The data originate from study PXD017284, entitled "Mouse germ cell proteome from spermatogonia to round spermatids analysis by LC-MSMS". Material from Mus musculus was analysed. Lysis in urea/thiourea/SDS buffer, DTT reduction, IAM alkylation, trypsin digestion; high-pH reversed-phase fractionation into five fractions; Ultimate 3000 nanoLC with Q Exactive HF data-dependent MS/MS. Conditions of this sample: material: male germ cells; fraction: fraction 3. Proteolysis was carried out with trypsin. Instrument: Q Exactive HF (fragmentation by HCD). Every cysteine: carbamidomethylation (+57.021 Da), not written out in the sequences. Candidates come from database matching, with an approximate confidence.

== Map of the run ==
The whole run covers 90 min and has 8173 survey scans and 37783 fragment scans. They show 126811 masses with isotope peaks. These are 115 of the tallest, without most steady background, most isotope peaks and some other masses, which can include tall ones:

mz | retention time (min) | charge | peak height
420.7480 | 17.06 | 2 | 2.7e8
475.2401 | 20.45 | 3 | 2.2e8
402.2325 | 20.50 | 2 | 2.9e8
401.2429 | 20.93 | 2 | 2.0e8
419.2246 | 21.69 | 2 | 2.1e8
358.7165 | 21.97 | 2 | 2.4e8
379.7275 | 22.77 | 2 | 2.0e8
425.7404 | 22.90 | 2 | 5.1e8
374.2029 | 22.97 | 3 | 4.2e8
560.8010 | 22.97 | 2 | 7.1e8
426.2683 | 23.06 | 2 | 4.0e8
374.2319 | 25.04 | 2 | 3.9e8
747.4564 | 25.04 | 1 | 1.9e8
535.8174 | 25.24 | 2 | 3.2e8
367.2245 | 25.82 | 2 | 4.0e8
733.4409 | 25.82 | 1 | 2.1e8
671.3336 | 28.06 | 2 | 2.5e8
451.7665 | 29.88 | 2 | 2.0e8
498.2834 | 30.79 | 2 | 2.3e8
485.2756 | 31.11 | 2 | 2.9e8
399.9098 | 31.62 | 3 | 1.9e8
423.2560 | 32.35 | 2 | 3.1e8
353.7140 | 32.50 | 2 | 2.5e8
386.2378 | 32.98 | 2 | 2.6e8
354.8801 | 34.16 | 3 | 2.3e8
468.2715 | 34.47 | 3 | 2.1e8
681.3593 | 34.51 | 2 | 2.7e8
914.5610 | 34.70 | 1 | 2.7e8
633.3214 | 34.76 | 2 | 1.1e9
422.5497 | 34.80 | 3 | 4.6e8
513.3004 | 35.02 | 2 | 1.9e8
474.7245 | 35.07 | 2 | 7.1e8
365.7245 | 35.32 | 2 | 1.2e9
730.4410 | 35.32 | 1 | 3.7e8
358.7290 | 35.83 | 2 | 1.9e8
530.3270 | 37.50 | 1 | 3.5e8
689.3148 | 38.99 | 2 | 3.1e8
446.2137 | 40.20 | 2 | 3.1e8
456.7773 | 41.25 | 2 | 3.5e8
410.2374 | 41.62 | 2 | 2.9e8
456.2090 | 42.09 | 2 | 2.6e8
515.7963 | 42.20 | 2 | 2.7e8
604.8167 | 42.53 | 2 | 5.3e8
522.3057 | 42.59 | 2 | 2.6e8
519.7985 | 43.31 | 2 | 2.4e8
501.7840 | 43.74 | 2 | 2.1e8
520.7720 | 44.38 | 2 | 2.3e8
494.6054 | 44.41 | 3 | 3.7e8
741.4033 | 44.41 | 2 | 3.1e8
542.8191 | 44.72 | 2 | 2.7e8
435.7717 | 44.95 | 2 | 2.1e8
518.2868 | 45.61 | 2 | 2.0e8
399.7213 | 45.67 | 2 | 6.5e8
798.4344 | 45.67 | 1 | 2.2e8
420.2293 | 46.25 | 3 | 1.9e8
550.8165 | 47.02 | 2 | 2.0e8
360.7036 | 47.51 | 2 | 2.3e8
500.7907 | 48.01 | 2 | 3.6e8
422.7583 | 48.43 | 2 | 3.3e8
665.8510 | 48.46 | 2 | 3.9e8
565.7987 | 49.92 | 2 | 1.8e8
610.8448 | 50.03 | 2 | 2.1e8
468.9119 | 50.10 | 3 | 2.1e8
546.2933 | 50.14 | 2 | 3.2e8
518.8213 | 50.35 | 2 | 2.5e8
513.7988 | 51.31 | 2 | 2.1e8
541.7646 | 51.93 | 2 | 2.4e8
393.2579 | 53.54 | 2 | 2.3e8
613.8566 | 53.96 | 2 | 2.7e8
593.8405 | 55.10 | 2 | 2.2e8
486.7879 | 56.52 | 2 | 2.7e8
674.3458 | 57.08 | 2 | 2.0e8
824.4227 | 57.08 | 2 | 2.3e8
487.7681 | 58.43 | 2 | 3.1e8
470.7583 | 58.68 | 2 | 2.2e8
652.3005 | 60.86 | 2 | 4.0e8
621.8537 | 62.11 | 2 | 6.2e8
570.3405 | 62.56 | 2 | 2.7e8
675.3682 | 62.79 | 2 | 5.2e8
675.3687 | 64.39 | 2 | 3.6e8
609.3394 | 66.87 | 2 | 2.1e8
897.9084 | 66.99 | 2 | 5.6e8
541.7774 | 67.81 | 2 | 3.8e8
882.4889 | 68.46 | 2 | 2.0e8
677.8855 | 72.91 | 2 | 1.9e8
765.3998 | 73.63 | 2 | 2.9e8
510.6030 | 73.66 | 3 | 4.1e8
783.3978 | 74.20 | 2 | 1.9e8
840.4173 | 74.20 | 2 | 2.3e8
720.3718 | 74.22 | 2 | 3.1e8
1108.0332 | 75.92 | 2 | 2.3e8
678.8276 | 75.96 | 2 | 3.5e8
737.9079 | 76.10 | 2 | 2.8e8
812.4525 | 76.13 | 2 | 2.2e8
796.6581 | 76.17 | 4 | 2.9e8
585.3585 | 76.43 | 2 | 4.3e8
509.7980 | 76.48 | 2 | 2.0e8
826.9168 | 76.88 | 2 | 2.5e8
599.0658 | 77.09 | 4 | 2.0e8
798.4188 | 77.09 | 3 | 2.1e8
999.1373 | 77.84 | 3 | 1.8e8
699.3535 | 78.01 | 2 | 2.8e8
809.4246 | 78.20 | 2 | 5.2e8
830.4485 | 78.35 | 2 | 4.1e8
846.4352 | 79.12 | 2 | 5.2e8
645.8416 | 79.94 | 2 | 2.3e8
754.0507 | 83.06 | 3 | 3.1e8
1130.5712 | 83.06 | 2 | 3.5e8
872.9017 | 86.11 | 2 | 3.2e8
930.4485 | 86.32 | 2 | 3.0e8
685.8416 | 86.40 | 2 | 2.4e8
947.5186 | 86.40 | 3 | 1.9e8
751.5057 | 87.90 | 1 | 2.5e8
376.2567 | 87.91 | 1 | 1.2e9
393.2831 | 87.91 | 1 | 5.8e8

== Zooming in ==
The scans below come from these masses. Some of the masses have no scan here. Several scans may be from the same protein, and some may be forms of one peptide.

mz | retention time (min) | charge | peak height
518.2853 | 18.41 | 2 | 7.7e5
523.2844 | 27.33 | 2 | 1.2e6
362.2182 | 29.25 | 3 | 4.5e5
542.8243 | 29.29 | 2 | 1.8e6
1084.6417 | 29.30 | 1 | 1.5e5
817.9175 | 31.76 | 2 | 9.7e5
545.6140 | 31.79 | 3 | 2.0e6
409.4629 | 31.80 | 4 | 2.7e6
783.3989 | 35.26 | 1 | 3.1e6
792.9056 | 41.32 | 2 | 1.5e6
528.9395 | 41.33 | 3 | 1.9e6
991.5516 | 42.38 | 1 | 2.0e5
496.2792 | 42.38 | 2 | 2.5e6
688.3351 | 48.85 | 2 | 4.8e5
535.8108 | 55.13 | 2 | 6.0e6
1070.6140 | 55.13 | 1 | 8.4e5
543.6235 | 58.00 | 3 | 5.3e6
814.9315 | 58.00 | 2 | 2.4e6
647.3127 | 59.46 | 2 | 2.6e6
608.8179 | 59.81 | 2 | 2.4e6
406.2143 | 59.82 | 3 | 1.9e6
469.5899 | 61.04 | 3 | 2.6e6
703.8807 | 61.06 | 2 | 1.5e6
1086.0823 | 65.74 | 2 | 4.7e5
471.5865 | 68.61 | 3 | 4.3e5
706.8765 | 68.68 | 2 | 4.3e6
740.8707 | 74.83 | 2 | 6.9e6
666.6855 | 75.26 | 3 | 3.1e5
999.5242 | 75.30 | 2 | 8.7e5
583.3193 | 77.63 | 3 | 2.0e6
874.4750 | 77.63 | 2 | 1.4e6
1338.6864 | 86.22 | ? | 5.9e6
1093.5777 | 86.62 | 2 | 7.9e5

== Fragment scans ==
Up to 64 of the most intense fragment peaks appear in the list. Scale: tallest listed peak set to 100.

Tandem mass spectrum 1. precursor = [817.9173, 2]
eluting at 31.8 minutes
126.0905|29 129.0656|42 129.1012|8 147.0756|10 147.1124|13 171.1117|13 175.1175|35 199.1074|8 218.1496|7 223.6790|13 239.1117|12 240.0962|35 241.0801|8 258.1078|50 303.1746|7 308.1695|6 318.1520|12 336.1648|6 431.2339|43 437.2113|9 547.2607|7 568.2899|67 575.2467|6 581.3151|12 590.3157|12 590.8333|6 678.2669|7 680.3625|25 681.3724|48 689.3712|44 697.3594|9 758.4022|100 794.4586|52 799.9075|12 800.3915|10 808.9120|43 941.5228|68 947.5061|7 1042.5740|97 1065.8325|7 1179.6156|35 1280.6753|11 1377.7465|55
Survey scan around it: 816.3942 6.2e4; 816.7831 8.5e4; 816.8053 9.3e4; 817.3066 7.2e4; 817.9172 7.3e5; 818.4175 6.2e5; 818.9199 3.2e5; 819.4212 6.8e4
Candidate sequences:
  EQPTHTFLIHGAQR (0.99)
From: Long-chain fatty acid transport protein 3 (Slc27a3, O88561)
Marked peaks: 129.07 [internal-GA], 171.11 [internal-PT-CO], 175.12 [y1], 199.11 [internal-PT], 239.11 [internal-TH], 240.10 [b2-H2O], 241.08 [b2-NH3], 258.11 [b2], 303.17 [y2], 308.17 [internal-IHG], 318.15 [internal-PTH-H2O], 336.16 [internal-PTH], 431.23 [y4], 437.21 [internal-PTHT], 568.29 [y5], 575.25 [b5-H2O], 581.32 [y10-H2O^2+], 590.32 [y10^2+], 680.36 [y12-H2O^2+], 681.37 [y6], 689.37 [y12^2+], 697.36 [internal-PTHTFL], 794.46 [y7], 808.91 [parent-H2O^2+], 941.52 [y8], 1042.57 [y9], 1179.62 [y10], 1280.68 [y11], 1377.75 [y12]

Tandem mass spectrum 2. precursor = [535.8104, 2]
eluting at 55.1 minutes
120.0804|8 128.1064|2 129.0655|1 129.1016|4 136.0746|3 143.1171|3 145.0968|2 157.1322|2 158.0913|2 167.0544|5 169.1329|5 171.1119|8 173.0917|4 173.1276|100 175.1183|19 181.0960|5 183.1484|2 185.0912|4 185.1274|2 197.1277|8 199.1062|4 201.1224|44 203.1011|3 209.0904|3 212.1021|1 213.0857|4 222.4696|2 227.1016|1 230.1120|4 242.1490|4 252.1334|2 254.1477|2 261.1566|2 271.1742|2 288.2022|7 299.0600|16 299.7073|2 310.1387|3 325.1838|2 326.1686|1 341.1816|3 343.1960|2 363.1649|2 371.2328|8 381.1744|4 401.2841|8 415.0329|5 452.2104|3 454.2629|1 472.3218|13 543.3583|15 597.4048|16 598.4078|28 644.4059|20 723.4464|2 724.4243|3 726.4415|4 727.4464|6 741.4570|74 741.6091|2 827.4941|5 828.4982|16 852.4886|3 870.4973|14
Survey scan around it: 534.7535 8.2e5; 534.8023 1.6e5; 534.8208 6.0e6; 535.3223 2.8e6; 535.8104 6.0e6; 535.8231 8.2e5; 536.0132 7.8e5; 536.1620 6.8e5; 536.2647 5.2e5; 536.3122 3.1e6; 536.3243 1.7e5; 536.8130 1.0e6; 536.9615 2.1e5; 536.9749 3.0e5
Candidate sequences:
  SLEPTAALLR (0.99)
From: Protein CIP2A (Cip2a, Q8BWY9)
Marked peaks: 145.10 [internal-TA-CO], 157.13 [internal-AL-CO], 158.09 [y1-NH3], 171.11 [internal-PT-CO], 173.09 [internal-TA], 173.13 [a2], 175.12 [y1], 181.10 [internal-PT-H2O], 185.13 [internal-AL], 199.11 [internal-PT], 201.12 [b2], 209.09 [internal-EP-H2O], 227.10 [internal-EP], 271.17 [y2-NH3], 288.20 [y2], 341.18 [internal-PTAA], 371.23 [y7^2+], 401.28 [y3], 454.26 [internal-PTAAL], 472.32 [y4], 543.36 [y5], 644.41 [y6], 723.45 [y7-H2O], 741.46 [y7], 852.49 [y8-H2O], 870.50 [y8]
Likely co-fragmented peptide: AGLTEPVLIR, 2+, precursor 534.82. Ions: 129.07 [b2], 242.15 [b3], 343.20 [b4], 597.40 [y5], 827.49 [y7]

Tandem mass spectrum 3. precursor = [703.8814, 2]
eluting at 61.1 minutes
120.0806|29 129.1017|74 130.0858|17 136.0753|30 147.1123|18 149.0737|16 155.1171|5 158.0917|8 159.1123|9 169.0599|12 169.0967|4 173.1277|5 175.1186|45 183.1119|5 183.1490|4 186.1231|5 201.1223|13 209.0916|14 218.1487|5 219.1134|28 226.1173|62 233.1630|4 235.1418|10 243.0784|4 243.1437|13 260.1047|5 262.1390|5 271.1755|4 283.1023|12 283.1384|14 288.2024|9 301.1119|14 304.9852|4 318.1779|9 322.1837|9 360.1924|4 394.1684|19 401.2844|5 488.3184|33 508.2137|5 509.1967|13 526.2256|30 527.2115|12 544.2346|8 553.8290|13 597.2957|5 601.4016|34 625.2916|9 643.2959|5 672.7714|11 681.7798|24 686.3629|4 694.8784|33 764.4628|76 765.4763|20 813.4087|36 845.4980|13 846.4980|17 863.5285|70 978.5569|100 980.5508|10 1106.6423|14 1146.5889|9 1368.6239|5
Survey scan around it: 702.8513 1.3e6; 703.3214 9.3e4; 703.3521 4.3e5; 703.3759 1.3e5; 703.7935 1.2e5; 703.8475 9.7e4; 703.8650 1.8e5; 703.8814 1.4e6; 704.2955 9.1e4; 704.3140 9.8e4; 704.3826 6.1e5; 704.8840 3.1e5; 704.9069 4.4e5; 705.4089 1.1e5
Candidate sequences:
  EGNKDVYLSLLR (0.99)
From: Vam6/Vps39-like protein (Vps39, Q8R5L3)
Marked peaks: 136.08 [Y immonium], 158.09 [y1-NH3], 169.06 [b2-H2O], 173.13 [internal-LS-CO], 175.12 [y1], 183.11 [internal-LS-H2O], 201.12 [internal-LS], 243.14 [internal-NK], 271.18 [y2-NH3], 283.10 [b3-H2O], 288.20 [y2], 301.11 [b3], 401.28 [y3], 488.32 [y4], 526.23 [b5-H2O], 527.21 [b5-NH3], 544.23 [b5], 553.83 [y9^2+], 601.40 [y5], 625.29 [b6-H2O], 643.30 [b6], 694.88 [parent-H2O^2+], 764.46 [y6], 846.50 [y7-NH3], 863.53 [y7], 978.56 [y8], 1106.64 [y9]

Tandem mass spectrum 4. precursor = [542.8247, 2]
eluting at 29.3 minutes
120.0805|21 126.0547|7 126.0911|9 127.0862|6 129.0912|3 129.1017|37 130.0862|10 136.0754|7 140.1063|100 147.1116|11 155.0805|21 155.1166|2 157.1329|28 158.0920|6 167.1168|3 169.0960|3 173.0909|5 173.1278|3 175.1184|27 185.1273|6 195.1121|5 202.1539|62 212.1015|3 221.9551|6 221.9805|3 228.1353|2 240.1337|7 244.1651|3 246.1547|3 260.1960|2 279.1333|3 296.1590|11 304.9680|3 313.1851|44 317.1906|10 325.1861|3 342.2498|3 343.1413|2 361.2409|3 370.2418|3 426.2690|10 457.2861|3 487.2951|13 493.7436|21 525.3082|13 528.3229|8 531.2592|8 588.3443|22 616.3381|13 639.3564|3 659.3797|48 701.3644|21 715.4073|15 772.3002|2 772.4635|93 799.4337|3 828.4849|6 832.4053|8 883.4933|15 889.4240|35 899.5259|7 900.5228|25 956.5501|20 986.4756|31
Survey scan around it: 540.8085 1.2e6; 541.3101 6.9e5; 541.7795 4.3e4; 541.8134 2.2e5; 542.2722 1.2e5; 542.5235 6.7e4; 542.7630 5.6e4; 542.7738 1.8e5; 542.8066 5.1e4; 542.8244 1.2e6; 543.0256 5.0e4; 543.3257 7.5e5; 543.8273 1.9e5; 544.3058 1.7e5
Candidate sequences:
  KGALVEAQLR (0.90)
From: Rab11 family-interacting protein 1 (Rab11fip1, Q9D620)
Marked peaks: 158.09 [y1-NH3], 169.10 [b2-NH3], 175.12 [y1], 240.13 [b3-NH3], 342.25 [a4], 370.24 [b4], 487.30 [y4], 616.34 [y5], 715.41 [y6], 828.48 [y7], 899.53 [y8], 956.55 [y9]

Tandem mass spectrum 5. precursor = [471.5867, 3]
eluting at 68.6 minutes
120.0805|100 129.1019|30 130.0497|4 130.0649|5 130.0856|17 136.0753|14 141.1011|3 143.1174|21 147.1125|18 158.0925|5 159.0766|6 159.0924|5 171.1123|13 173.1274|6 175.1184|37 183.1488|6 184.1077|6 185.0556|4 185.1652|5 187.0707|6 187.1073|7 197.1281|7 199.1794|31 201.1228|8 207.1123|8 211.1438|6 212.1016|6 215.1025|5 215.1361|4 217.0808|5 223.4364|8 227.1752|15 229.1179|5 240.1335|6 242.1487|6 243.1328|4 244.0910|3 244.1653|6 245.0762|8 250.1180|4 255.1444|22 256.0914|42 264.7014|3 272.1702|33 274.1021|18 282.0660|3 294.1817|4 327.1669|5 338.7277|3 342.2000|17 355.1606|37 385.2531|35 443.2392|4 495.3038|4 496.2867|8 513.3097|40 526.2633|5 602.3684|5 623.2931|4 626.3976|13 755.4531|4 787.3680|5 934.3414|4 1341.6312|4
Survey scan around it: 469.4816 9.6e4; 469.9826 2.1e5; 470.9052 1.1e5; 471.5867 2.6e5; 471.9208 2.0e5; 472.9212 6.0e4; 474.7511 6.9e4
Candidate sequences:
  NPPTFTELQLPR (0.99)
From: 2',5'-phosphodiesterase 12 (Pde12, Q3TIU4)
Marked peaks: 120.08 [F immonium], 158.09 [y1-NH3], 175.12 [y1], 183.15 [internal-LP-CO], 184.11 [a2], 211.14 [internal-LP], 212.10 [b2], 215.14 [internal-EL-CO], 242.15 [internal-LQ], 243.13 [internal-EL], 255.14 [y2-NH3], 272.17 [y2], 385.25 [y3], 495.30 [y4-H2O], 496.29 [y4-NH3], 513.31 [y4], 626.40 [y5], 787.37 [b7]

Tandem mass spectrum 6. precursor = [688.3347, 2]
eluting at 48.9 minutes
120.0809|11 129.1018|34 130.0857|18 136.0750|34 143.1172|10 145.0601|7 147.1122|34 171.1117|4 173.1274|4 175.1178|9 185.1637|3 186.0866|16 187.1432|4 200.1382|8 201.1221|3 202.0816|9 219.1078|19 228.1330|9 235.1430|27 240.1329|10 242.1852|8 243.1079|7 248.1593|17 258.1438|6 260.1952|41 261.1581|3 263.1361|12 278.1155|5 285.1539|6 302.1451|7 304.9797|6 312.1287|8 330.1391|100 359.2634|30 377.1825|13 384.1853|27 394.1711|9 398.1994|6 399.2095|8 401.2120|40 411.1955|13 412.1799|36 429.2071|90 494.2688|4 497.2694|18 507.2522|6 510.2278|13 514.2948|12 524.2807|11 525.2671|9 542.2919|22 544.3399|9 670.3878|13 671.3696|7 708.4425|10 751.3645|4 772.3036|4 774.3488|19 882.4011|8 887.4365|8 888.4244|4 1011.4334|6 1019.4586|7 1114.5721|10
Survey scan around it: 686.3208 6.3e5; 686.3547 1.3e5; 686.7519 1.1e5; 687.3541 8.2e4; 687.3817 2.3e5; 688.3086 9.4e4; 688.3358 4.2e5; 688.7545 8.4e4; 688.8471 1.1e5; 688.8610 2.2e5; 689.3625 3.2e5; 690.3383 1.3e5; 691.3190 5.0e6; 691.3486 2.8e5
Candidate sequences:
  GLSVHMDMASVTK (0.90)
From: Segment polarity protein dishevelled homolog DVL-2 (Dvl2, Q60838)
Marked peaks: 129.10 [y1-H2O], 130.09 [y1-NH3], 143.12 [a2], 147.11 [y1], 171.11 [b2], 240.13 [b3-H2O], 248.16 [y2], 258.14 [b3], 494.27 [b5], 510.23 [y9^2+], 751.36 [y7], 882.40 [y8], 1011.43 [b10-H2O], 1019.46 [y9]

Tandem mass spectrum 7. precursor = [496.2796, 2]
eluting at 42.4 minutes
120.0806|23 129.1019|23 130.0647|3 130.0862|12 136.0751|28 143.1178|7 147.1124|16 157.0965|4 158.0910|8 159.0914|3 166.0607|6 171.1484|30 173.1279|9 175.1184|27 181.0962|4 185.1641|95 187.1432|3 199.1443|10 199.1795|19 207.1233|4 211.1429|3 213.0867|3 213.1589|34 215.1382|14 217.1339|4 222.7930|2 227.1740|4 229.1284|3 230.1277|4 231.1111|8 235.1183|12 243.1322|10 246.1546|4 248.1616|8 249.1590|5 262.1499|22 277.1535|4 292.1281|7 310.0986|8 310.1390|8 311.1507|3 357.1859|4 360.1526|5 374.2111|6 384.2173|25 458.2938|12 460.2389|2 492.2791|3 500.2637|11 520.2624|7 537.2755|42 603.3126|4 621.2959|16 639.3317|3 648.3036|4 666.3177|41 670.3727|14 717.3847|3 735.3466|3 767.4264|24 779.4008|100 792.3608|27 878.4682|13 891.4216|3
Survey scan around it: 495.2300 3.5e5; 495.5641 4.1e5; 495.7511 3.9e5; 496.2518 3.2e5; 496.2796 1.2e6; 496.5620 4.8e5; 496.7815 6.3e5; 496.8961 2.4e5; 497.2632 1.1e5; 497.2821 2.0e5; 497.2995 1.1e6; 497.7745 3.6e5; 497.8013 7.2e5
Candidate sequences:
  LVLEYQAR (0.99)
From: Disabled homolog 2-interacting protein (Dab2ip, Q3UHC7)
Marked peaks: 136.08 [Y immonium], 158.09 [y1-NH3], 175.12 [y1], 185.16 [a2], 213.16 [b2], 215.14 [internal-LE-CO], 229.13 [y2-NH3], 243.13 [internal-LE], 246.15 [y2], 292.13 [internal-YQ], 357.19 [y3-NH3], 374.21 [y3], 537.28 [y4], 648.30 [y5-H2O], 666.32 [y5], 779.40 [y6], 878.47 [y7]

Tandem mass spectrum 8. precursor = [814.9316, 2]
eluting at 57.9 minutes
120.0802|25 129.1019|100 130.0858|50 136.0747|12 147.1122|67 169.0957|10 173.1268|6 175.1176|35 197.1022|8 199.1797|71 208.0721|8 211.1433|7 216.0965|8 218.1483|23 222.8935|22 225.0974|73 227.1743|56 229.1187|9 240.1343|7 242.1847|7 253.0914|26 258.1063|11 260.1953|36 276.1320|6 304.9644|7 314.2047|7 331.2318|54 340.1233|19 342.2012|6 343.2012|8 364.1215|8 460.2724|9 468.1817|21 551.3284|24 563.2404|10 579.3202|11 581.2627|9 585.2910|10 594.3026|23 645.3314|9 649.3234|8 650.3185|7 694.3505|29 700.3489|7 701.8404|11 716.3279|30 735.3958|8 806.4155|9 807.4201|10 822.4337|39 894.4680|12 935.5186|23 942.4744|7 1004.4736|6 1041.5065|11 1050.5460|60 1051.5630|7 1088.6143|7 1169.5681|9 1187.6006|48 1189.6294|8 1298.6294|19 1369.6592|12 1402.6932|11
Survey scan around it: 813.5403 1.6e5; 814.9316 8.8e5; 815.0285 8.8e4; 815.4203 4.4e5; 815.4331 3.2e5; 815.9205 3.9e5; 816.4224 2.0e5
Candidate sequences:
  LLSQHDISFQEALK (0.99)
From: 2',5'-phosphodiesterase 12 (Pde12, Q3TIU4)
Marked peaks: 120.08 [F immonium], 129.10 [y1-H2O], 130.09 [y1-NH3], 147.11 [y1], 199.18 [a2], 216.10 [internal-SQ], 225.10 [internal-HD-CO], 227.17 [b2], 229.12 [internal-DI], 242.18 [y2-H2O], 253.09 [internal-HD], 258.11 [internal-QE], 260.20 [y2], 276.13 [internal-FQ], 314.20 [b3], 331.23 [y3], 460.27 [y4], 468.18 [internal-SQHD], 551.33 [a5], 579.32 [b5], 585.29 [b10^2+], 594.30 [y10^2+], 649.32 [y11-H2O^2+], 694.35 [b6], 701.84 [y12^2+], 735.40 [y6], 806.42 [parent-NH3^2+], 807.42 [b7], 822.43 [y7], 894.47 [b8], 935.52 [y8], 1050.55 [y9], 1169.57 [b10], 1187.60 [y10], 1298.63 [b11], 1369.66 [b12], 1402.69 [y12]

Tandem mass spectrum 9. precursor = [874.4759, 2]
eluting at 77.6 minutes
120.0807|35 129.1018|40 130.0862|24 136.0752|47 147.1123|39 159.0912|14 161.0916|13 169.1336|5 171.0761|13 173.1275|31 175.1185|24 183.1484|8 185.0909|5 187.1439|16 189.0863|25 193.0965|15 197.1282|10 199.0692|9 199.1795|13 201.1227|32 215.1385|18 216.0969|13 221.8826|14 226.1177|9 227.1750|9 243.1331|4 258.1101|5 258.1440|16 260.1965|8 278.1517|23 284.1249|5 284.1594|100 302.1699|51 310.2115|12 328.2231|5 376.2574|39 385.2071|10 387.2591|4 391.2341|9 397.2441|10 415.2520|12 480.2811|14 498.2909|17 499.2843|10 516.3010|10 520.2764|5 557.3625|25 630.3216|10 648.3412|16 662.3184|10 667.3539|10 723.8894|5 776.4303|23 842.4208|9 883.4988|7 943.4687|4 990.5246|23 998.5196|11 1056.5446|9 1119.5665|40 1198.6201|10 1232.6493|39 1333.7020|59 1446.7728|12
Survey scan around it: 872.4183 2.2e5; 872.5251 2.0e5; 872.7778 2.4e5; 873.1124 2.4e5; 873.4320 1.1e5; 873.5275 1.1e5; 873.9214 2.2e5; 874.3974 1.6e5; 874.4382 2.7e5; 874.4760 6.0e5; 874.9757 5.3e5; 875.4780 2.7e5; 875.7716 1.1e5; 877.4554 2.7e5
Candidate sequences:
  TSLLTLEDVKQELMK (0.99)
From: ATP-dependent RNA helicase DHX29 (Dhx29, Q6PGC1)
Marked peaks: 129.10 [y1-H2O], 130.09 [y1-NH3], 147.11 [y1], 161.09 [a2], 171.08 [b2-H2O], 173.13 [internal-SL-CO], 187.14 [internal-LT-CO], 189.09 [b2], 197.13 [internal-LT-H2O], 199.18 [internal-LL-CO], 201.12 [internal-SL], 215.14 [internal-LT], 227.18 [internal-LL], 243.13 [internal-LE], 278.15 [y2], 284.16 [b3-H2O], 302.17 [b3], 310.21 [internal-LLT-H2O], 328.22 [internal-LLT], 387.26 [a4], 391.23 [y3], 397.24 [b4-H2O], 415.25 [b4], 498.29 [b5-H2O], 499.28 [internal-KQEL], 516.30 [b5], 520.28 [y4], 630.32 [y5-H2O], 648.34 [y5], 667.35 [y11^2+], 723.89 [y12^2+], 776.43 [y6], 990.52 [y8], 1119.57 [y9], 1232.65 [y10], 1333.70 [y11], 1446.77 [y12]

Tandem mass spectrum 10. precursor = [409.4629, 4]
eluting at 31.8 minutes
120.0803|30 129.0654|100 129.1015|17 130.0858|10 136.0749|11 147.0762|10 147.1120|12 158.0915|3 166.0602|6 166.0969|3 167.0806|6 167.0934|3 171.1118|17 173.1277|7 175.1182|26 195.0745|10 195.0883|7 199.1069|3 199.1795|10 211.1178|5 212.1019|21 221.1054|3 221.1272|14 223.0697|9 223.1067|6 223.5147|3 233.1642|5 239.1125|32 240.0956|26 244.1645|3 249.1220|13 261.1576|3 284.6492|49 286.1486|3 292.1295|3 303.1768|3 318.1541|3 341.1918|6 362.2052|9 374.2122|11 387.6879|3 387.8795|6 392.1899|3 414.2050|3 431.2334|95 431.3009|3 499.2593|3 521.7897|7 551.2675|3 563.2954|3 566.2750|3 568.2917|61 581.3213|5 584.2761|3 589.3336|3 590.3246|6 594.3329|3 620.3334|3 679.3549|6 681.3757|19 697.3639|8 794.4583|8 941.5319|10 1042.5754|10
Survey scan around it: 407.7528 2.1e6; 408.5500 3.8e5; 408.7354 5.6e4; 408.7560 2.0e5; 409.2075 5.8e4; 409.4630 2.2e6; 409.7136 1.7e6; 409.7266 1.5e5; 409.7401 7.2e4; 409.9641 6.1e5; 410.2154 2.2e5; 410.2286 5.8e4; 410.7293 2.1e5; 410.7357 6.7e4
The same neutral mass as scan 1, in a different charge state and at about the same time. The peaks in common include scan 1's y2, y4, y5, y6, y7, y8, y9 and y10^2+.
Candidate sequences:
  EQPTHTFLIHGAQR (0.99)
From: Long-chain fatty acid transport protein 3 (Slc27a3, O88561)
Marked peaks: 120.08 [F immonium], 129.07 [internal-GA], 158.09 [y1-NH3], 167.09 [internal-HG-CO], 171.11 [internal-PT-CO], 175.12 [y1], 195.09 [internal-HG], 199.11 [internal-PT], 211.12 [internal-TH-CO], 221.13 [internal-TF-CO], 233.16 [internal-FL-CO], 239.11 [internal-TH], 240.10 [b2-H2O], 249.12 [internal-TF], 261.16 [internal-FL], 284.65 [y5^2+], 286.15 [y2-NH3], 303.18 [y2], 341.19 [y6^2+], 362.21 [internal-TFL], 374.21 [y3], 414.21 [y4-NH3], 431.23 [y4], 521.79 [y9^2+], 551.27 [y5-NH3], 568.29 [y5], 584.28 [internal-PTHTF], 590.32 [y10^2+], 681.38 [y6], 697.36 [internal-PTHTFL], 794.46 [y7], 941.53 [y8], 1042.58 [y9]

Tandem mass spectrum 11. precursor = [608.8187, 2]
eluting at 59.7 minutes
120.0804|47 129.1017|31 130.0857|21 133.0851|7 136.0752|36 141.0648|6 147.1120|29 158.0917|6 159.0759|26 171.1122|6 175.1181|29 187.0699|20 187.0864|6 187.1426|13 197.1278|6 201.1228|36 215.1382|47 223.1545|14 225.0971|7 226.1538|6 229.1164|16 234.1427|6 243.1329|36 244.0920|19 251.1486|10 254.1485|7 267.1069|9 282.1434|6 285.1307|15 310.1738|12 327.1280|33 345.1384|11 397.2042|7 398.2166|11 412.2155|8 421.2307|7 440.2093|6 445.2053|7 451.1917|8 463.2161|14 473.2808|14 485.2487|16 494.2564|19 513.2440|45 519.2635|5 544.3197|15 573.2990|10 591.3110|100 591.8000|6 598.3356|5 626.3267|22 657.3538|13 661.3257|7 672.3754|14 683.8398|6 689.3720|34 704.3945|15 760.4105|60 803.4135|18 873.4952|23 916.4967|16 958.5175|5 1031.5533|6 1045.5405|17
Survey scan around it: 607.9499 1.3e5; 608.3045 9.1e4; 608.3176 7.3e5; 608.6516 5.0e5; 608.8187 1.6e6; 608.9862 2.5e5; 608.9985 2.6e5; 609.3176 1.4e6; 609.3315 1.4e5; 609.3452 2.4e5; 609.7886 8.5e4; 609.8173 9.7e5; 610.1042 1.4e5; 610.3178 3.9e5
Candidate sequences:
  DLFHIPPSYK (0.99)
From: Apoptosis inhibitor 5 (Api5, O35841)
Marked peaks: 120.08 [F immonium], 129.10 [y1-H2O], 130.09 [y1-NH3], 136.08 [Y immonium], 147.11 [y1], 201.12 [a2], 229.12 [b2], 282.14 [internal-PPS], 310.17 [y2], 397.20 [y3], 398.22 [internal-LFH], 421.23 [y7^2+], 445.21 [internal-PPSY], 485.25 [a4], 494.26 [y4], 513.24 [b4], 573.30 [y5-H2O], 591.31 [y5], 598.34 [a5], 626.33 [b5], 704.39 [y6]

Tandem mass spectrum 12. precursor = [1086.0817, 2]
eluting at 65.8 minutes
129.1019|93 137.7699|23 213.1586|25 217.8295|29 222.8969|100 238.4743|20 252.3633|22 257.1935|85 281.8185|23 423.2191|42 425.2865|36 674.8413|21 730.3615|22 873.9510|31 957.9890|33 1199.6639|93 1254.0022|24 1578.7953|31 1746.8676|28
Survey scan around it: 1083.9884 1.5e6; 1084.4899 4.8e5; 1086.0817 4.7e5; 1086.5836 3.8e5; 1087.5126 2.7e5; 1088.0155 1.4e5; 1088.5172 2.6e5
Candidate sequences:
  KKPAPATEAESALNLNLFEK (0.60)
From: ATP-dependent RNA helicase DHX29 (Dhx29, Q6PGC1), if the peptide is right
Marked peaks: 129.10 [y1-H2O], 257.19 [b2], 423.22 [y3], 425.29 [b4], 730.36 [y13-H2O^2+], 873.95 [y16^2+], 957.99 [y18^2+], 1578.80 [y14], 1746.87 [y16]

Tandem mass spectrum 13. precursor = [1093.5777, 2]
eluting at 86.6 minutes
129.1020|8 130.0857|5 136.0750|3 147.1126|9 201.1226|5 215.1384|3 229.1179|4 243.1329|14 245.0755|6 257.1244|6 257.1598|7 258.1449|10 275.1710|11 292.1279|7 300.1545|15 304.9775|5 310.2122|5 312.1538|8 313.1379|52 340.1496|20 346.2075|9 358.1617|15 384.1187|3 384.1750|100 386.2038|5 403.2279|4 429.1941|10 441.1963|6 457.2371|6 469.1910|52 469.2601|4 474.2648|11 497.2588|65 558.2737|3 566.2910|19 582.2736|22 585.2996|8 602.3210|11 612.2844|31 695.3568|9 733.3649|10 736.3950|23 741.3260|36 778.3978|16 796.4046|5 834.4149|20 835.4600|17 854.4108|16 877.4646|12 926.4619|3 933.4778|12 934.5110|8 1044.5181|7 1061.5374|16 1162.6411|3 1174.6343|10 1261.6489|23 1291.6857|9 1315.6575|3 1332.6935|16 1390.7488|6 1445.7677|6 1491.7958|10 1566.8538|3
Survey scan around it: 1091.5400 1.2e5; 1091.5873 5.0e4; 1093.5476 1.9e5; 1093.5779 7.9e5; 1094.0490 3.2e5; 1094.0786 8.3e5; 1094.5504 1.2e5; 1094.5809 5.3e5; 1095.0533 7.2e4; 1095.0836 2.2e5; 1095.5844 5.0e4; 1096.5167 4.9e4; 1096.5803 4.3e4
Candidate sequences:
  (pyro)-QDLELLTVEDLVVGIYQQK (0.99)
From: Protein maelstrom homolog (Mael, Q8BVN9)
Marked peaks: 129.10 [y1-H2O], 130.09 [y1-NH3], 136.08 [Y immonium], 147.11 [y1], 257.16 [y2-H2O], 258.14 [y2-NH3], 275.17 [y2], 312.15 [a3], 340.15 [b3], 358.16 [internal-DLE], 386.20 [y3-NH3], 403.23 [y3], 441.20 [a4], 469.19 [b4], 566.29 [y4], 582.27 [b5], 695.36 [b6], 736.40 [y6], 778.40 [b7-H2O], 796.40 [b7], 835.46 [y7], 877.46 [b8-H2O], 1162.64 [y10], 1291.69 [y11], 1390.75 [y12], 1491.80 [y13]

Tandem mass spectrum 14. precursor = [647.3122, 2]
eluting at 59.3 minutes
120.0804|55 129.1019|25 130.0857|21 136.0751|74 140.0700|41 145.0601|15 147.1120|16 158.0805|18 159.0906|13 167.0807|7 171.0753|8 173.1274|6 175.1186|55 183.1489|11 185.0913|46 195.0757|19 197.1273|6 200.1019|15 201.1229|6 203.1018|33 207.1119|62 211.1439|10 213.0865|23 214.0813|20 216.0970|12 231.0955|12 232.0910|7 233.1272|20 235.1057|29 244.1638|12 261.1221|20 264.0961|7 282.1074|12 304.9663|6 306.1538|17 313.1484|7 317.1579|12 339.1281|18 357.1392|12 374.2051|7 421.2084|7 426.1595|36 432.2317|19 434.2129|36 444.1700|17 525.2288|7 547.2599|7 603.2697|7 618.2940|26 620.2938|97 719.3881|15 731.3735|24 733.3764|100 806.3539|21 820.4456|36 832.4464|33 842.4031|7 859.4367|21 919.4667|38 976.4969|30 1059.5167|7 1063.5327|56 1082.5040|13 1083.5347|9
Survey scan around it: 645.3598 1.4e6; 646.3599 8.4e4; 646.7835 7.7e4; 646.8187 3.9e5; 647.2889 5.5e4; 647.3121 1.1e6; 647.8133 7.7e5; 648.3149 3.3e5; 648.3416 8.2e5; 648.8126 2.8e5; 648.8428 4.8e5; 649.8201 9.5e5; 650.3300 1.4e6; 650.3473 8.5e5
Candidate sequences:
  ETSGSVLWQMR (0.99)
From: Integrator complex subunit 2 (Ints2, Q80UK8)
Marked peaks: 159.09 [W immonium], 175.12 [y1], 203.10 [a2], 213.09 [b2-H2O], 214.08 [internal-SGS-H2O], 231.10 [b2], 232.09 [internal-SGS], 306.15 [y2], 357.14 [b4-H2O], 434.21 [y3], 444.17 [b5-H2O], 603.27 [y4-NH3], 620.29 [y4], 733.38 [y5], 832.45 [y6], 842.40 [b8-H2O], 919.47 [y7], 976.50 [y8], 1063.53 [y9]

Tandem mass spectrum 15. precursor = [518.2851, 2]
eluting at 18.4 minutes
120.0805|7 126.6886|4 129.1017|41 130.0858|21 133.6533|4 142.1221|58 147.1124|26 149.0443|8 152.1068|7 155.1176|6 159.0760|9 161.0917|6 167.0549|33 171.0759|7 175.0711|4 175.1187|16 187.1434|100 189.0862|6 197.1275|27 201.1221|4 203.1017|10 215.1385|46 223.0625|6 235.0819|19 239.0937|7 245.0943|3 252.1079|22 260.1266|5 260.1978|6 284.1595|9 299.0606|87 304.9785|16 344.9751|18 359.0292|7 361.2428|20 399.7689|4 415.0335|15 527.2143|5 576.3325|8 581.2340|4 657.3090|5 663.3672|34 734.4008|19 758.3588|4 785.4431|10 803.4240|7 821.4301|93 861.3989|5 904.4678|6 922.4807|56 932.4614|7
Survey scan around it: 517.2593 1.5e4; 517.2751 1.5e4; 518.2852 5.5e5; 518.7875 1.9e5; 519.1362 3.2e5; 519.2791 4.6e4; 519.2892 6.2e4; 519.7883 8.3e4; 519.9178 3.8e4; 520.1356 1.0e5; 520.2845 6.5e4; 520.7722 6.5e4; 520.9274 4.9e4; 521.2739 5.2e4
Candidate sequences:
  ITSASSQTLK (0.99)
From: Mitochondrial tRNA methylthiotransferase CDK5RAP1 (Cdk5rap1, Q8BTW8)
Marked peaks: 129.10 [y1-H2O], 130.09 [y1-NH3], 147.11 [y1], 159.08 [internal-SA], 161.09 [internal-TS-CO], 171.08 [internal-TS-H2O], 175.07 [internal-SS], 187.14 [a2], 189.09 [internal-TS], 197.13 [b2-H2O], 215.14 [b2], 260.20 [y2], 284.16 [b3-H2O], 361.24 [y3], 576.33 [y5], 663.37 [y6], 734.40 [y7], 758.36 [b8-H2O], 803.42 [y8-H2O], 821.43 [y8], 904.47 [y9-H2O], 922.48 [y9]

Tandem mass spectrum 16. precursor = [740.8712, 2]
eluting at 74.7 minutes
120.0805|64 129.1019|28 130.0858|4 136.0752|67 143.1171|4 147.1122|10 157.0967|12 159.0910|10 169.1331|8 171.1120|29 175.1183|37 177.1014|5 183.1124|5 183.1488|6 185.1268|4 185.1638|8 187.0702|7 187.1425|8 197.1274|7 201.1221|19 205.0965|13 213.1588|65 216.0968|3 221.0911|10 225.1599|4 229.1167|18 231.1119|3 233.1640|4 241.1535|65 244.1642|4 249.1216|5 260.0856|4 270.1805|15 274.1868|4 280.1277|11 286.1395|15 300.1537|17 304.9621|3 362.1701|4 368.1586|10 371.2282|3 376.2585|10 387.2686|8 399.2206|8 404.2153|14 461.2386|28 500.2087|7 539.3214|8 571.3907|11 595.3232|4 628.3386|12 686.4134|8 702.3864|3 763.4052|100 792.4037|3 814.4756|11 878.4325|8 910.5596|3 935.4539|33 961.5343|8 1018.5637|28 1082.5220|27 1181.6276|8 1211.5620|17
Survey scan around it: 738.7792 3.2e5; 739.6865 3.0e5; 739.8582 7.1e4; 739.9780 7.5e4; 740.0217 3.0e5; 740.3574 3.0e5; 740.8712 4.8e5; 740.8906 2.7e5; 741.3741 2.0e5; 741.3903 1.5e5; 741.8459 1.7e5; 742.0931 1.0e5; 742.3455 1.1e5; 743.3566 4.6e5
Candidate sequences:
  LGVEFGDPASSVFR (0.99)
From: 2',5'-phosphodiesterase 12 (Pde12, Q3TIU4)
Marked peaks: 120.08 [F immonium], 143.12 [a2], 171.11 [b2], 175.12 [y1], 270.18 [b3], 286.14 [internal-GVE], 371.23 [a4], 399.22 [b4], 595.32 [y5], 763.41 [y7], 878.43 [y8], 935.45 [y9], 1082.52 [y10], 1211.56 [y11]

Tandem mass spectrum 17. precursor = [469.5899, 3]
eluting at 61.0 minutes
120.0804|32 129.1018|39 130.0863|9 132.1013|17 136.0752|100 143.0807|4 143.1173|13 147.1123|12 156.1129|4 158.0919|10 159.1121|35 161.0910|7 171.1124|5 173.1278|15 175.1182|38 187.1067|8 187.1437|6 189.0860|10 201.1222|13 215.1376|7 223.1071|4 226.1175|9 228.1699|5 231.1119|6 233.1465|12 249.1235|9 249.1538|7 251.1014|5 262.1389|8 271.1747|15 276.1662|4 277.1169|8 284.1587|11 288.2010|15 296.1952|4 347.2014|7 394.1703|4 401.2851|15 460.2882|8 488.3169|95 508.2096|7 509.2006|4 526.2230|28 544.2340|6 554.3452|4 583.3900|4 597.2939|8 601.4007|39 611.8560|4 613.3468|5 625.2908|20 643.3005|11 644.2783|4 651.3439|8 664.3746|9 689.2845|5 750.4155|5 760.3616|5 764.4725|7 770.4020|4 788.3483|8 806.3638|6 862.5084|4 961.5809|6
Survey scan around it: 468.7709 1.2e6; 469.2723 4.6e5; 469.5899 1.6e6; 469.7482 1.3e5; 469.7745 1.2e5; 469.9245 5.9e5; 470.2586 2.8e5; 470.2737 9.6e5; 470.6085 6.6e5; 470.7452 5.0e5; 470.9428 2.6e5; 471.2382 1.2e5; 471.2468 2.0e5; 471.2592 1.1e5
The same neutral mass as scan 3, at another charge and at about the same time. The peaks in common include scan 3's b5, b6, y1, y2, y3, y4 and y5.
Candidate sequences:
  EGNKDVYLSLLR (0.99)
From: Vam6/Vps39-like protein (Vps39, Q8R5L3)
Marked peaks: 136.08 [Y immonium], 158.09 [y1-NH3], 173.13 [internal-LS-CO], 175.12 [y1], 201.12 [internal-LS], 271.17 [y2-NH3], 288.20 [y2], 401.29 [y3], 488.32 [y4], 526.22 [b5-H2O], 544.23 [b5], 583.39 [y5-H2O], 601.40 [y5], 625.29 [b6-H2O], 643.30 [b6], 788.35 [b7-H2O], 806.36 [b7]

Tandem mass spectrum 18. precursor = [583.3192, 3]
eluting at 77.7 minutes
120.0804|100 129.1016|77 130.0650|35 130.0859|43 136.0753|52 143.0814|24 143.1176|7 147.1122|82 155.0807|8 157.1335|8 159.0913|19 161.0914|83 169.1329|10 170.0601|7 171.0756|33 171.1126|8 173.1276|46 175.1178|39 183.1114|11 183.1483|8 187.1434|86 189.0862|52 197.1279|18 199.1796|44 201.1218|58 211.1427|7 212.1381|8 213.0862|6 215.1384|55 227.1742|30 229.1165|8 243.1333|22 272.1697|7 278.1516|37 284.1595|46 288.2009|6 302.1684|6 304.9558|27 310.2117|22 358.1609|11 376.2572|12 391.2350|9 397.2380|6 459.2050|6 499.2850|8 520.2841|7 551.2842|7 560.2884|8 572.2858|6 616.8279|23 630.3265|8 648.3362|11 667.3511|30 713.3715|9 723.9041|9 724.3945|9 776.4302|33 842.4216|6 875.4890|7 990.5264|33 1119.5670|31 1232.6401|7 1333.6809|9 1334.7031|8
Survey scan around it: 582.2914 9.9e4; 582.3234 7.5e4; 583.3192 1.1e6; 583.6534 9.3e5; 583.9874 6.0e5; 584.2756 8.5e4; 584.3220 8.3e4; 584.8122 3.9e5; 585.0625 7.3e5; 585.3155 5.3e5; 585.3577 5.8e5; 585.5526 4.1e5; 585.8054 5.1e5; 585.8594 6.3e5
Same neutral mass as scan 9, in a different charge state and at about the same time. Shared peaks include scan 9's y4, y5, y6, y8, y9, y10, y11 and y11^2+.
Candidate sequences:
  TSLLTLEDVKQELMK (0.99)
From: ATP-dependent RNA helicase DHX29 (Dhx29, Q6PGC1)
Marked peaks: 129.10 [y1-H2O], 130.09 [y1-NH3], 147.11 [y1], 161.09 [a2], 171.08 [b2-H2O], 189.09 [b2], 278.15 [y2], 284.16 [b3-H2O], 302.17 [b3], 358.16 [internal-LED], 391.24 [y3], 397.24 [b4-H2O], 459.21 [internal-TLED], 499.29 [internal-KQEL], 520.28 [y4], 551.28 [y9-H2O^2+], 560.29 [y9^2+], 616.83 [y10^2+], 630.33 [y5-H2O], 648.34 [y5], 667.35 [y11^2+], 776.43 [y6], 875.49 [y7], 990.53 [y8], 1119.57 [y9], 1232.64 [y10], 1333.68 [y11]

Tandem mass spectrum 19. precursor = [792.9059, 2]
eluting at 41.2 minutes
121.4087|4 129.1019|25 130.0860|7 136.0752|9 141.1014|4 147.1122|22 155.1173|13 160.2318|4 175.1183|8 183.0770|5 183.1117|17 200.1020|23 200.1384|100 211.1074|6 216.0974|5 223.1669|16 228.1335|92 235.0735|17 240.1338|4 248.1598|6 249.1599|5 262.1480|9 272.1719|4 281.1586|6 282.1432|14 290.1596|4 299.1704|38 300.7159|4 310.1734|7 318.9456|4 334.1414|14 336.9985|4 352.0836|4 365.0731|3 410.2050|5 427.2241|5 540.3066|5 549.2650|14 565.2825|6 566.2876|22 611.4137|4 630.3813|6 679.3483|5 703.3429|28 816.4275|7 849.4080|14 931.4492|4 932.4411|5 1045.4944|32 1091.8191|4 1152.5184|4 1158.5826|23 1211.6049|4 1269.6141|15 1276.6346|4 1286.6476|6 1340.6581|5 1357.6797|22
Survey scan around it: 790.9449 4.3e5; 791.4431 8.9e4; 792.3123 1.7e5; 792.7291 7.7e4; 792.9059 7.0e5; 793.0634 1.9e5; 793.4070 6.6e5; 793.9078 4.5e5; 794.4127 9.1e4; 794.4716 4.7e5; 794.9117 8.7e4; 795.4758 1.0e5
Candidate sequences:
  NLAQLNDIHQQYK (0.99)
From: Coiled-coil domain-containing protein 134 (Ccdc134, Q8C7V8)
Marked peaks: 129.10 [y1-H2O], 130.09 [y1-NH3], 136.08 [Y immonium], 147.11 [y1], 200.10 [internal-AQ], 200.14 [a2], 211.11 [b2-NH3], 228.13 [b2], 281.16 [b3-H2O], 282.14 [b3-NH3], 299.17 [b3], 310.17 [y2], 410.21 [b4-NH3], 427.22 [b4], 540.31 [b5], 549.27 [y4-NH3], 565.28 [b10-H2O^2+], 566.29 [y4], 679.35 [y11^2+], 703.34 [y5], 816.43 [y6], 931.45 [y7], 1045.49 [y8], 1158.58 [y9], 1269.61 [y10-NH3], 1286.65 [y10], 1340.66 [y11-NH3], 1357.68 [y11]

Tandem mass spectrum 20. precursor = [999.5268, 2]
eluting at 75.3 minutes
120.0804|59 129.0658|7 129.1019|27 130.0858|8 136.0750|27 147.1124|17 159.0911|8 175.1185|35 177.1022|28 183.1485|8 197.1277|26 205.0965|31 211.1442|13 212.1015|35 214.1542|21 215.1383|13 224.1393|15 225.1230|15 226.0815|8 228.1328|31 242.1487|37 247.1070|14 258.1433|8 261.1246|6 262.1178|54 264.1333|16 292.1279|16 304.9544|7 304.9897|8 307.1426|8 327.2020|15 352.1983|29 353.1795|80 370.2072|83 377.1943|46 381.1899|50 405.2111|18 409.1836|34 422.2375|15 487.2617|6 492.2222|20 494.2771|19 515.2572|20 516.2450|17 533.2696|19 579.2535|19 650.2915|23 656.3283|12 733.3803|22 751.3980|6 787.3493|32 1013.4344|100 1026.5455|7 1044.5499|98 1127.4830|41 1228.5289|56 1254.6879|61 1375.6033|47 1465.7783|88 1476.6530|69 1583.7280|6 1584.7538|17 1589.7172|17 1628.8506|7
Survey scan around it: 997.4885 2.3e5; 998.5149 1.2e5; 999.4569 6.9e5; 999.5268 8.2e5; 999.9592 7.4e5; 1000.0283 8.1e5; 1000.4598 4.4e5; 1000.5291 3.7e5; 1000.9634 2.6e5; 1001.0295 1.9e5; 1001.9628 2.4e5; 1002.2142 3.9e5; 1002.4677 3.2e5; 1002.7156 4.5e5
Candidate sequences:
  QLQYPNPLPTLSGAELEK (0.90)
From: Vam6/Vps39-like protein (Vps39, Q8R5L3)
Marked peaks: 129.10 [y1-H2O], 130.09 [y1-NH3], 136.08 [Y immonium], 147.11 [y1], 214.15 [a2], 224.14 [b2-H2O], 225.12 [b2-NH3], 242.15 [b2], 258.14 [y2-H2O], 352.20 [b3-H2O], 353.18 [b3-NH3], 370.21 [b3], 405.21 [internal-LQY], 422.24 [internal-PNPL], 515.26 [b4-H2O], 516.25 [b4-NH3], 533.27 [b4], 1026.55 [y10-H2O], 1044.55 [y10], 1254.69 [y12], 1465.78 [y14], 1628.85 [y15]

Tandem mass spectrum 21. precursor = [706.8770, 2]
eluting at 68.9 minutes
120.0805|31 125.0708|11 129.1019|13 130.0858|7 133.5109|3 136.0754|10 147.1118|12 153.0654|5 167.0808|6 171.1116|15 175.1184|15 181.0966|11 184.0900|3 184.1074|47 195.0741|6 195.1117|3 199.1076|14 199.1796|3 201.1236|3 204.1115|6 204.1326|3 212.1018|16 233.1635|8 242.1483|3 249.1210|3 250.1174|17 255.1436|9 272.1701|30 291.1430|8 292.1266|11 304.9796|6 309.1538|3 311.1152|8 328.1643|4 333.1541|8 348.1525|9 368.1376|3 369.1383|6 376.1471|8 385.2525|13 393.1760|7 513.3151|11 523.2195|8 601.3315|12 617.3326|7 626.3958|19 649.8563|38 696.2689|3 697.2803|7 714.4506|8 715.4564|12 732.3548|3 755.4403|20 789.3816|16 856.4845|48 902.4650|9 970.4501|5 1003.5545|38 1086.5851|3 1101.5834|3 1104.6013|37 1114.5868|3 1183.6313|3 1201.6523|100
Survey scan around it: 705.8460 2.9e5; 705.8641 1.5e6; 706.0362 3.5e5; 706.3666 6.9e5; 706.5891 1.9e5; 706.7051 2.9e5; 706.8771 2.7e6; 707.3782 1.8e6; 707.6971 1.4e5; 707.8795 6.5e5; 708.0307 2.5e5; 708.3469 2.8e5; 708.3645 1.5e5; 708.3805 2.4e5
Same neutral mass as scan 5, at another charge and at about the same time. Shared peaks include that scan's b2, y1, y2, y3, y4 and y5.
Candidate sequences:
  NPPTFTELQLPR (0.99)
From: 2',5'-phosphodiesterase 12 (Pde12, Q3TIU4)
Marked peaks: 120.08 [F immonium], 171.11 [internal-PT-CO], 175.12 [y1], 181.10 [internal-PT-H2O], 184.11 [a2], 195.07 [b2-NH3], 195.11 [internal-PP], 199.11 [internal-PT], 212.10 [b2], 242.15 [internal-LQ], 249.12 [internal-TF], 255.14 [y2-NH3], 272.17 [y2], 291.14 [b3-H2O], 292.13 [b3-NH3], 309.15 [b3], 385.25 [y3], 393.18 [b4-NH3], 513.32 [y4], 601.33 [y10^2+], 626.40 [y5], 649.86 [y11^2+], 755.44 [y6], 856.48 [y7], 1003.55 [y8], 1086.59 [y9-H2O], 1104.60 [y9], 1183.63 [y10-H2O], 1201.65 [y10]

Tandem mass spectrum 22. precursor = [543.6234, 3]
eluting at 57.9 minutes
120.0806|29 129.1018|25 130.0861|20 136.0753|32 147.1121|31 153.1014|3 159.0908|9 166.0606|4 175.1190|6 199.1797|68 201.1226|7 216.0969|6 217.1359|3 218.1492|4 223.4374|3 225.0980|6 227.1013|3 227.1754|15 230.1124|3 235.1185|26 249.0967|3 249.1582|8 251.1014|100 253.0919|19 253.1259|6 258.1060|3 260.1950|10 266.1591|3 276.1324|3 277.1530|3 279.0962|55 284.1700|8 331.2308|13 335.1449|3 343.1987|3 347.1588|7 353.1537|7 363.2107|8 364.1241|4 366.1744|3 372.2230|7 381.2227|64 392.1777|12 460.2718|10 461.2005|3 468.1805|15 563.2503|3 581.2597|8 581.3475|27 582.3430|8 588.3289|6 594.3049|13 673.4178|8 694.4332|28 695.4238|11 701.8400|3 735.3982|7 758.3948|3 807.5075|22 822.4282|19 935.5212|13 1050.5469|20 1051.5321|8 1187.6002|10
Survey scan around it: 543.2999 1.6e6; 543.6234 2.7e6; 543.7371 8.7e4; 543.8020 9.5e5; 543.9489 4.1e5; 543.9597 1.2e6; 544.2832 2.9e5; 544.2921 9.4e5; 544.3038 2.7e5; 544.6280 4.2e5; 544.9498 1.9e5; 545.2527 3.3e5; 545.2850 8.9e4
The same neutral mass as scan 8, at another charge and at about the same time. Shared peaks include scan 8's y4, y6, y7, y8, y9, y10, y10^2+ and y12^2+.
Candidate sequences:
  LLSQHDISFQEALK (0.99)
From: 2',5'-phosphodiesterase 12 (Pde12, Q3TIU4)
Marked peaks: 120.08 [F immonium], 129.10 [y1-H2O], 130.09 [y1-NH3], 147.11 [y1], 199.18 [a2], 227.18 [b2], 260.20 [y2], 331.23 [y3], 335.14 [internal-SQH-H2O], 353.15 [internal-SQH], 366.17 [internal-HDI], 460.27 [y4], 468.18 [internal-SQHD], 588.33 [y5], 594.30 [y10^2+], 701.84 [y12^2+], 735.40 [y6], 758.39 [y13^2+], 822.43 [y7], 935.52 [y8], 1050.55 [y9], 1187.60 [y10]

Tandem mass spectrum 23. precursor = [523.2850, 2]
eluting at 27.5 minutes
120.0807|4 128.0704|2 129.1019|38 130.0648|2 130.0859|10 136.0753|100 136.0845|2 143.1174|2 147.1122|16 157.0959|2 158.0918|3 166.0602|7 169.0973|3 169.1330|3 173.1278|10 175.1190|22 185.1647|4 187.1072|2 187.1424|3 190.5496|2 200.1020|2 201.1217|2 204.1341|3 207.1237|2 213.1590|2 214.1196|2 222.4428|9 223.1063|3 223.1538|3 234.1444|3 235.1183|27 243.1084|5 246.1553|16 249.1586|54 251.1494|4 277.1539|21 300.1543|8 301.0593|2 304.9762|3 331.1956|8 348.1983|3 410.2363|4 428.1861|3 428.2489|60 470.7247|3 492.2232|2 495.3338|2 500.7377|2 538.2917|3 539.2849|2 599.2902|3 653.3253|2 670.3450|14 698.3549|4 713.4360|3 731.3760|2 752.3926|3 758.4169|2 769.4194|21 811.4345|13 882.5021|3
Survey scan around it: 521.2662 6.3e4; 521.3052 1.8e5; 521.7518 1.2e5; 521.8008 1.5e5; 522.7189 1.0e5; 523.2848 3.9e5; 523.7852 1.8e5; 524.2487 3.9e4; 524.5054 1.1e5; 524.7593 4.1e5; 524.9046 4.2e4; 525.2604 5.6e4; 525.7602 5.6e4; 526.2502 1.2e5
Candidate sequences:
  YLVNQPPSK (0.99)
From: Long-chain fatty acid transport protein 3 (Slc27a3, O88561)
Marked peaks: 129.10 [y1-H2O], 130.09 [y1-NH3], 136.08 [Y immonium], 147.11 [y1], 185.16 [internal-LV-CO], 213.16 [internal-LV], 214.12 [internal-VN], 234.14 [y2], 243.11 [internal-NQ], 249.16 [a2], 277.15 [b2], 331.20 [y3], 410.24 [y4-H2O], 428.25 [y4], 538.29 [y5-H2O], 539.28 [y5-NH3], 653.33 [y6-NH3], 670.35 [y6], 698.35 [b6-NH3], 752.39 [y7-NH3], 769.42 [y7], 882.50 [y8]

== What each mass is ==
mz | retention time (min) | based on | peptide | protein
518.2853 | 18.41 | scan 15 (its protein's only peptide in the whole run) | ITSASSQTLK | Cdk5rap1 (rests on one peptide)
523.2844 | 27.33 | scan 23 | YLVNQPPSK | Slc27a3
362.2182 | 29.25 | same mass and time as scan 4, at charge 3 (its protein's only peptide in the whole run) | KGALVEAQLR | Rab11fip1 (rests on one peptide)
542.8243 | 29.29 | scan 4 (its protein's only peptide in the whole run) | KGALVEAQLR | Rab11fip1 (rests on one peptide)
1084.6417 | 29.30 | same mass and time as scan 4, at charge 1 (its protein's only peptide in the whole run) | KGALVEAQLR | Rab11fip1 (rests on one peptide)
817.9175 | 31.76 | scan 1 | EQPTHTFLIHGAQR | Slc27a3
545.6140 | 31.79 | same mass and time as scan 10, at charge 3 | EQPTHTFLIHGAQR | Slc27a3
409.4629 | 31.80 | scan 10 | EQPTHTFLIHGAQR | Slc27a3
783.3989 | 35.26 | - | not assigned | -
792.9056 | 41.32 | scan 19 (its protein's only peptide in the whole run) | NLAQLNDIHQQYK | Ccdc134 (rests on one peptide)
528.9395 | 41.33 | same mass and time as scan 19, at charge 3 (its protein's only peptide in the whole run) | NLAQLNDIHQQYK | Ccdc134 (rests on one peptide)
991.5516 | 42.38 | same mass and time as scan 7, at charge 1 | LVLEYQAR | Dab2ip
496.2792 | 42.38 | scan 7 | LVLEYQAR | Dab2ip
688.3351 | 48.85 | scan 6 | GLSVHMDMASVTK | Dvl2
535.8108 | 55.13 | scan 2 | SLEPTAALLR | Cip2a
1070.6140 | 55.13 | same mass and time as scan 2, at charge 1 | SLEPTAALLR | Cip2a
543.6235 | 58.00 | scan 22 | LLSQHDISFQEALK | Pde12
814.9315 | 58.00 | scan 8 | LLSQHDISFQEALK | Pde12
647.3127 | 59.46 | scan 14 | ETSGSVLWQMR | Ints2
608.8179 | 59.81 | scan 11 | DLFHIPPSYK | Api5
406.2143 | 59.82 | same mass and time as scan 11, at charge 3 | DLFHIPPSYK | Api5
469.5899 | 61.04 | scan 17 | EGNKDVYLSLLR | Vps39
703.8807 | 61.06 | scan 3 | EGNKDVYLSLLR | Vps39
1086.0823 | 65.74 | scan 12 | KKPAPATEAESALNLNLFEK (uncertain) | Dhx29, if the peptide is right
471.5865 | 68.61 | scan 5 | NPPTFTELQLPR | Pde12
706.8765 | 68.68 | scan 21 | NPPTFTELQLPR | Pde12
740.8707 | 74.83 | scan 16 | LGVEFGDPASSVFR | Pde12
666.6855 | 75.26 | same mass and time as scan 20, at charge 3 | QLQYPNPLPTLSGAELEK | Vps39
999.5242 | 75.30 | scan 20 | QLQYPNPLPTLSGAELEK | Vps39
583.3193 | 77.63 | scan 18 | TSLLTLEDVKQELMK | Dhx29
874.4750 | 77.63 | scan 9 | TSLLTLEDVKQELMK | Dhx29
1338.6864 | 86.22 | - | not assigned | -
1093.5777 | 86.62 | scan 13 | (pyro)-QDLELLTVEDLVVGIYQQK | Mael

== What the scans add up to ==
- Scans 1, 10 and 23: 2 peptides of Long-chain fatty acid transport protein 3 (Slc27a3, O88561). These scans cover residues 77-90 and 365-373 of its 667 residues.
- Scans 3, 17 and 20: 2 peptides of Vam6/Vps39-like protein (Vps39, Q8R5L3). These scans cover residues 394-411 and 732-743 of its 886 residues.
- Scans 5, 8, 16, 21 and 22: 3 peptides of 2',5'-phosphodiesterase 12 (Pde12, Q3TIU4). These scans cover residues 159-170, 182-195 and 392-405 of its 608 residues.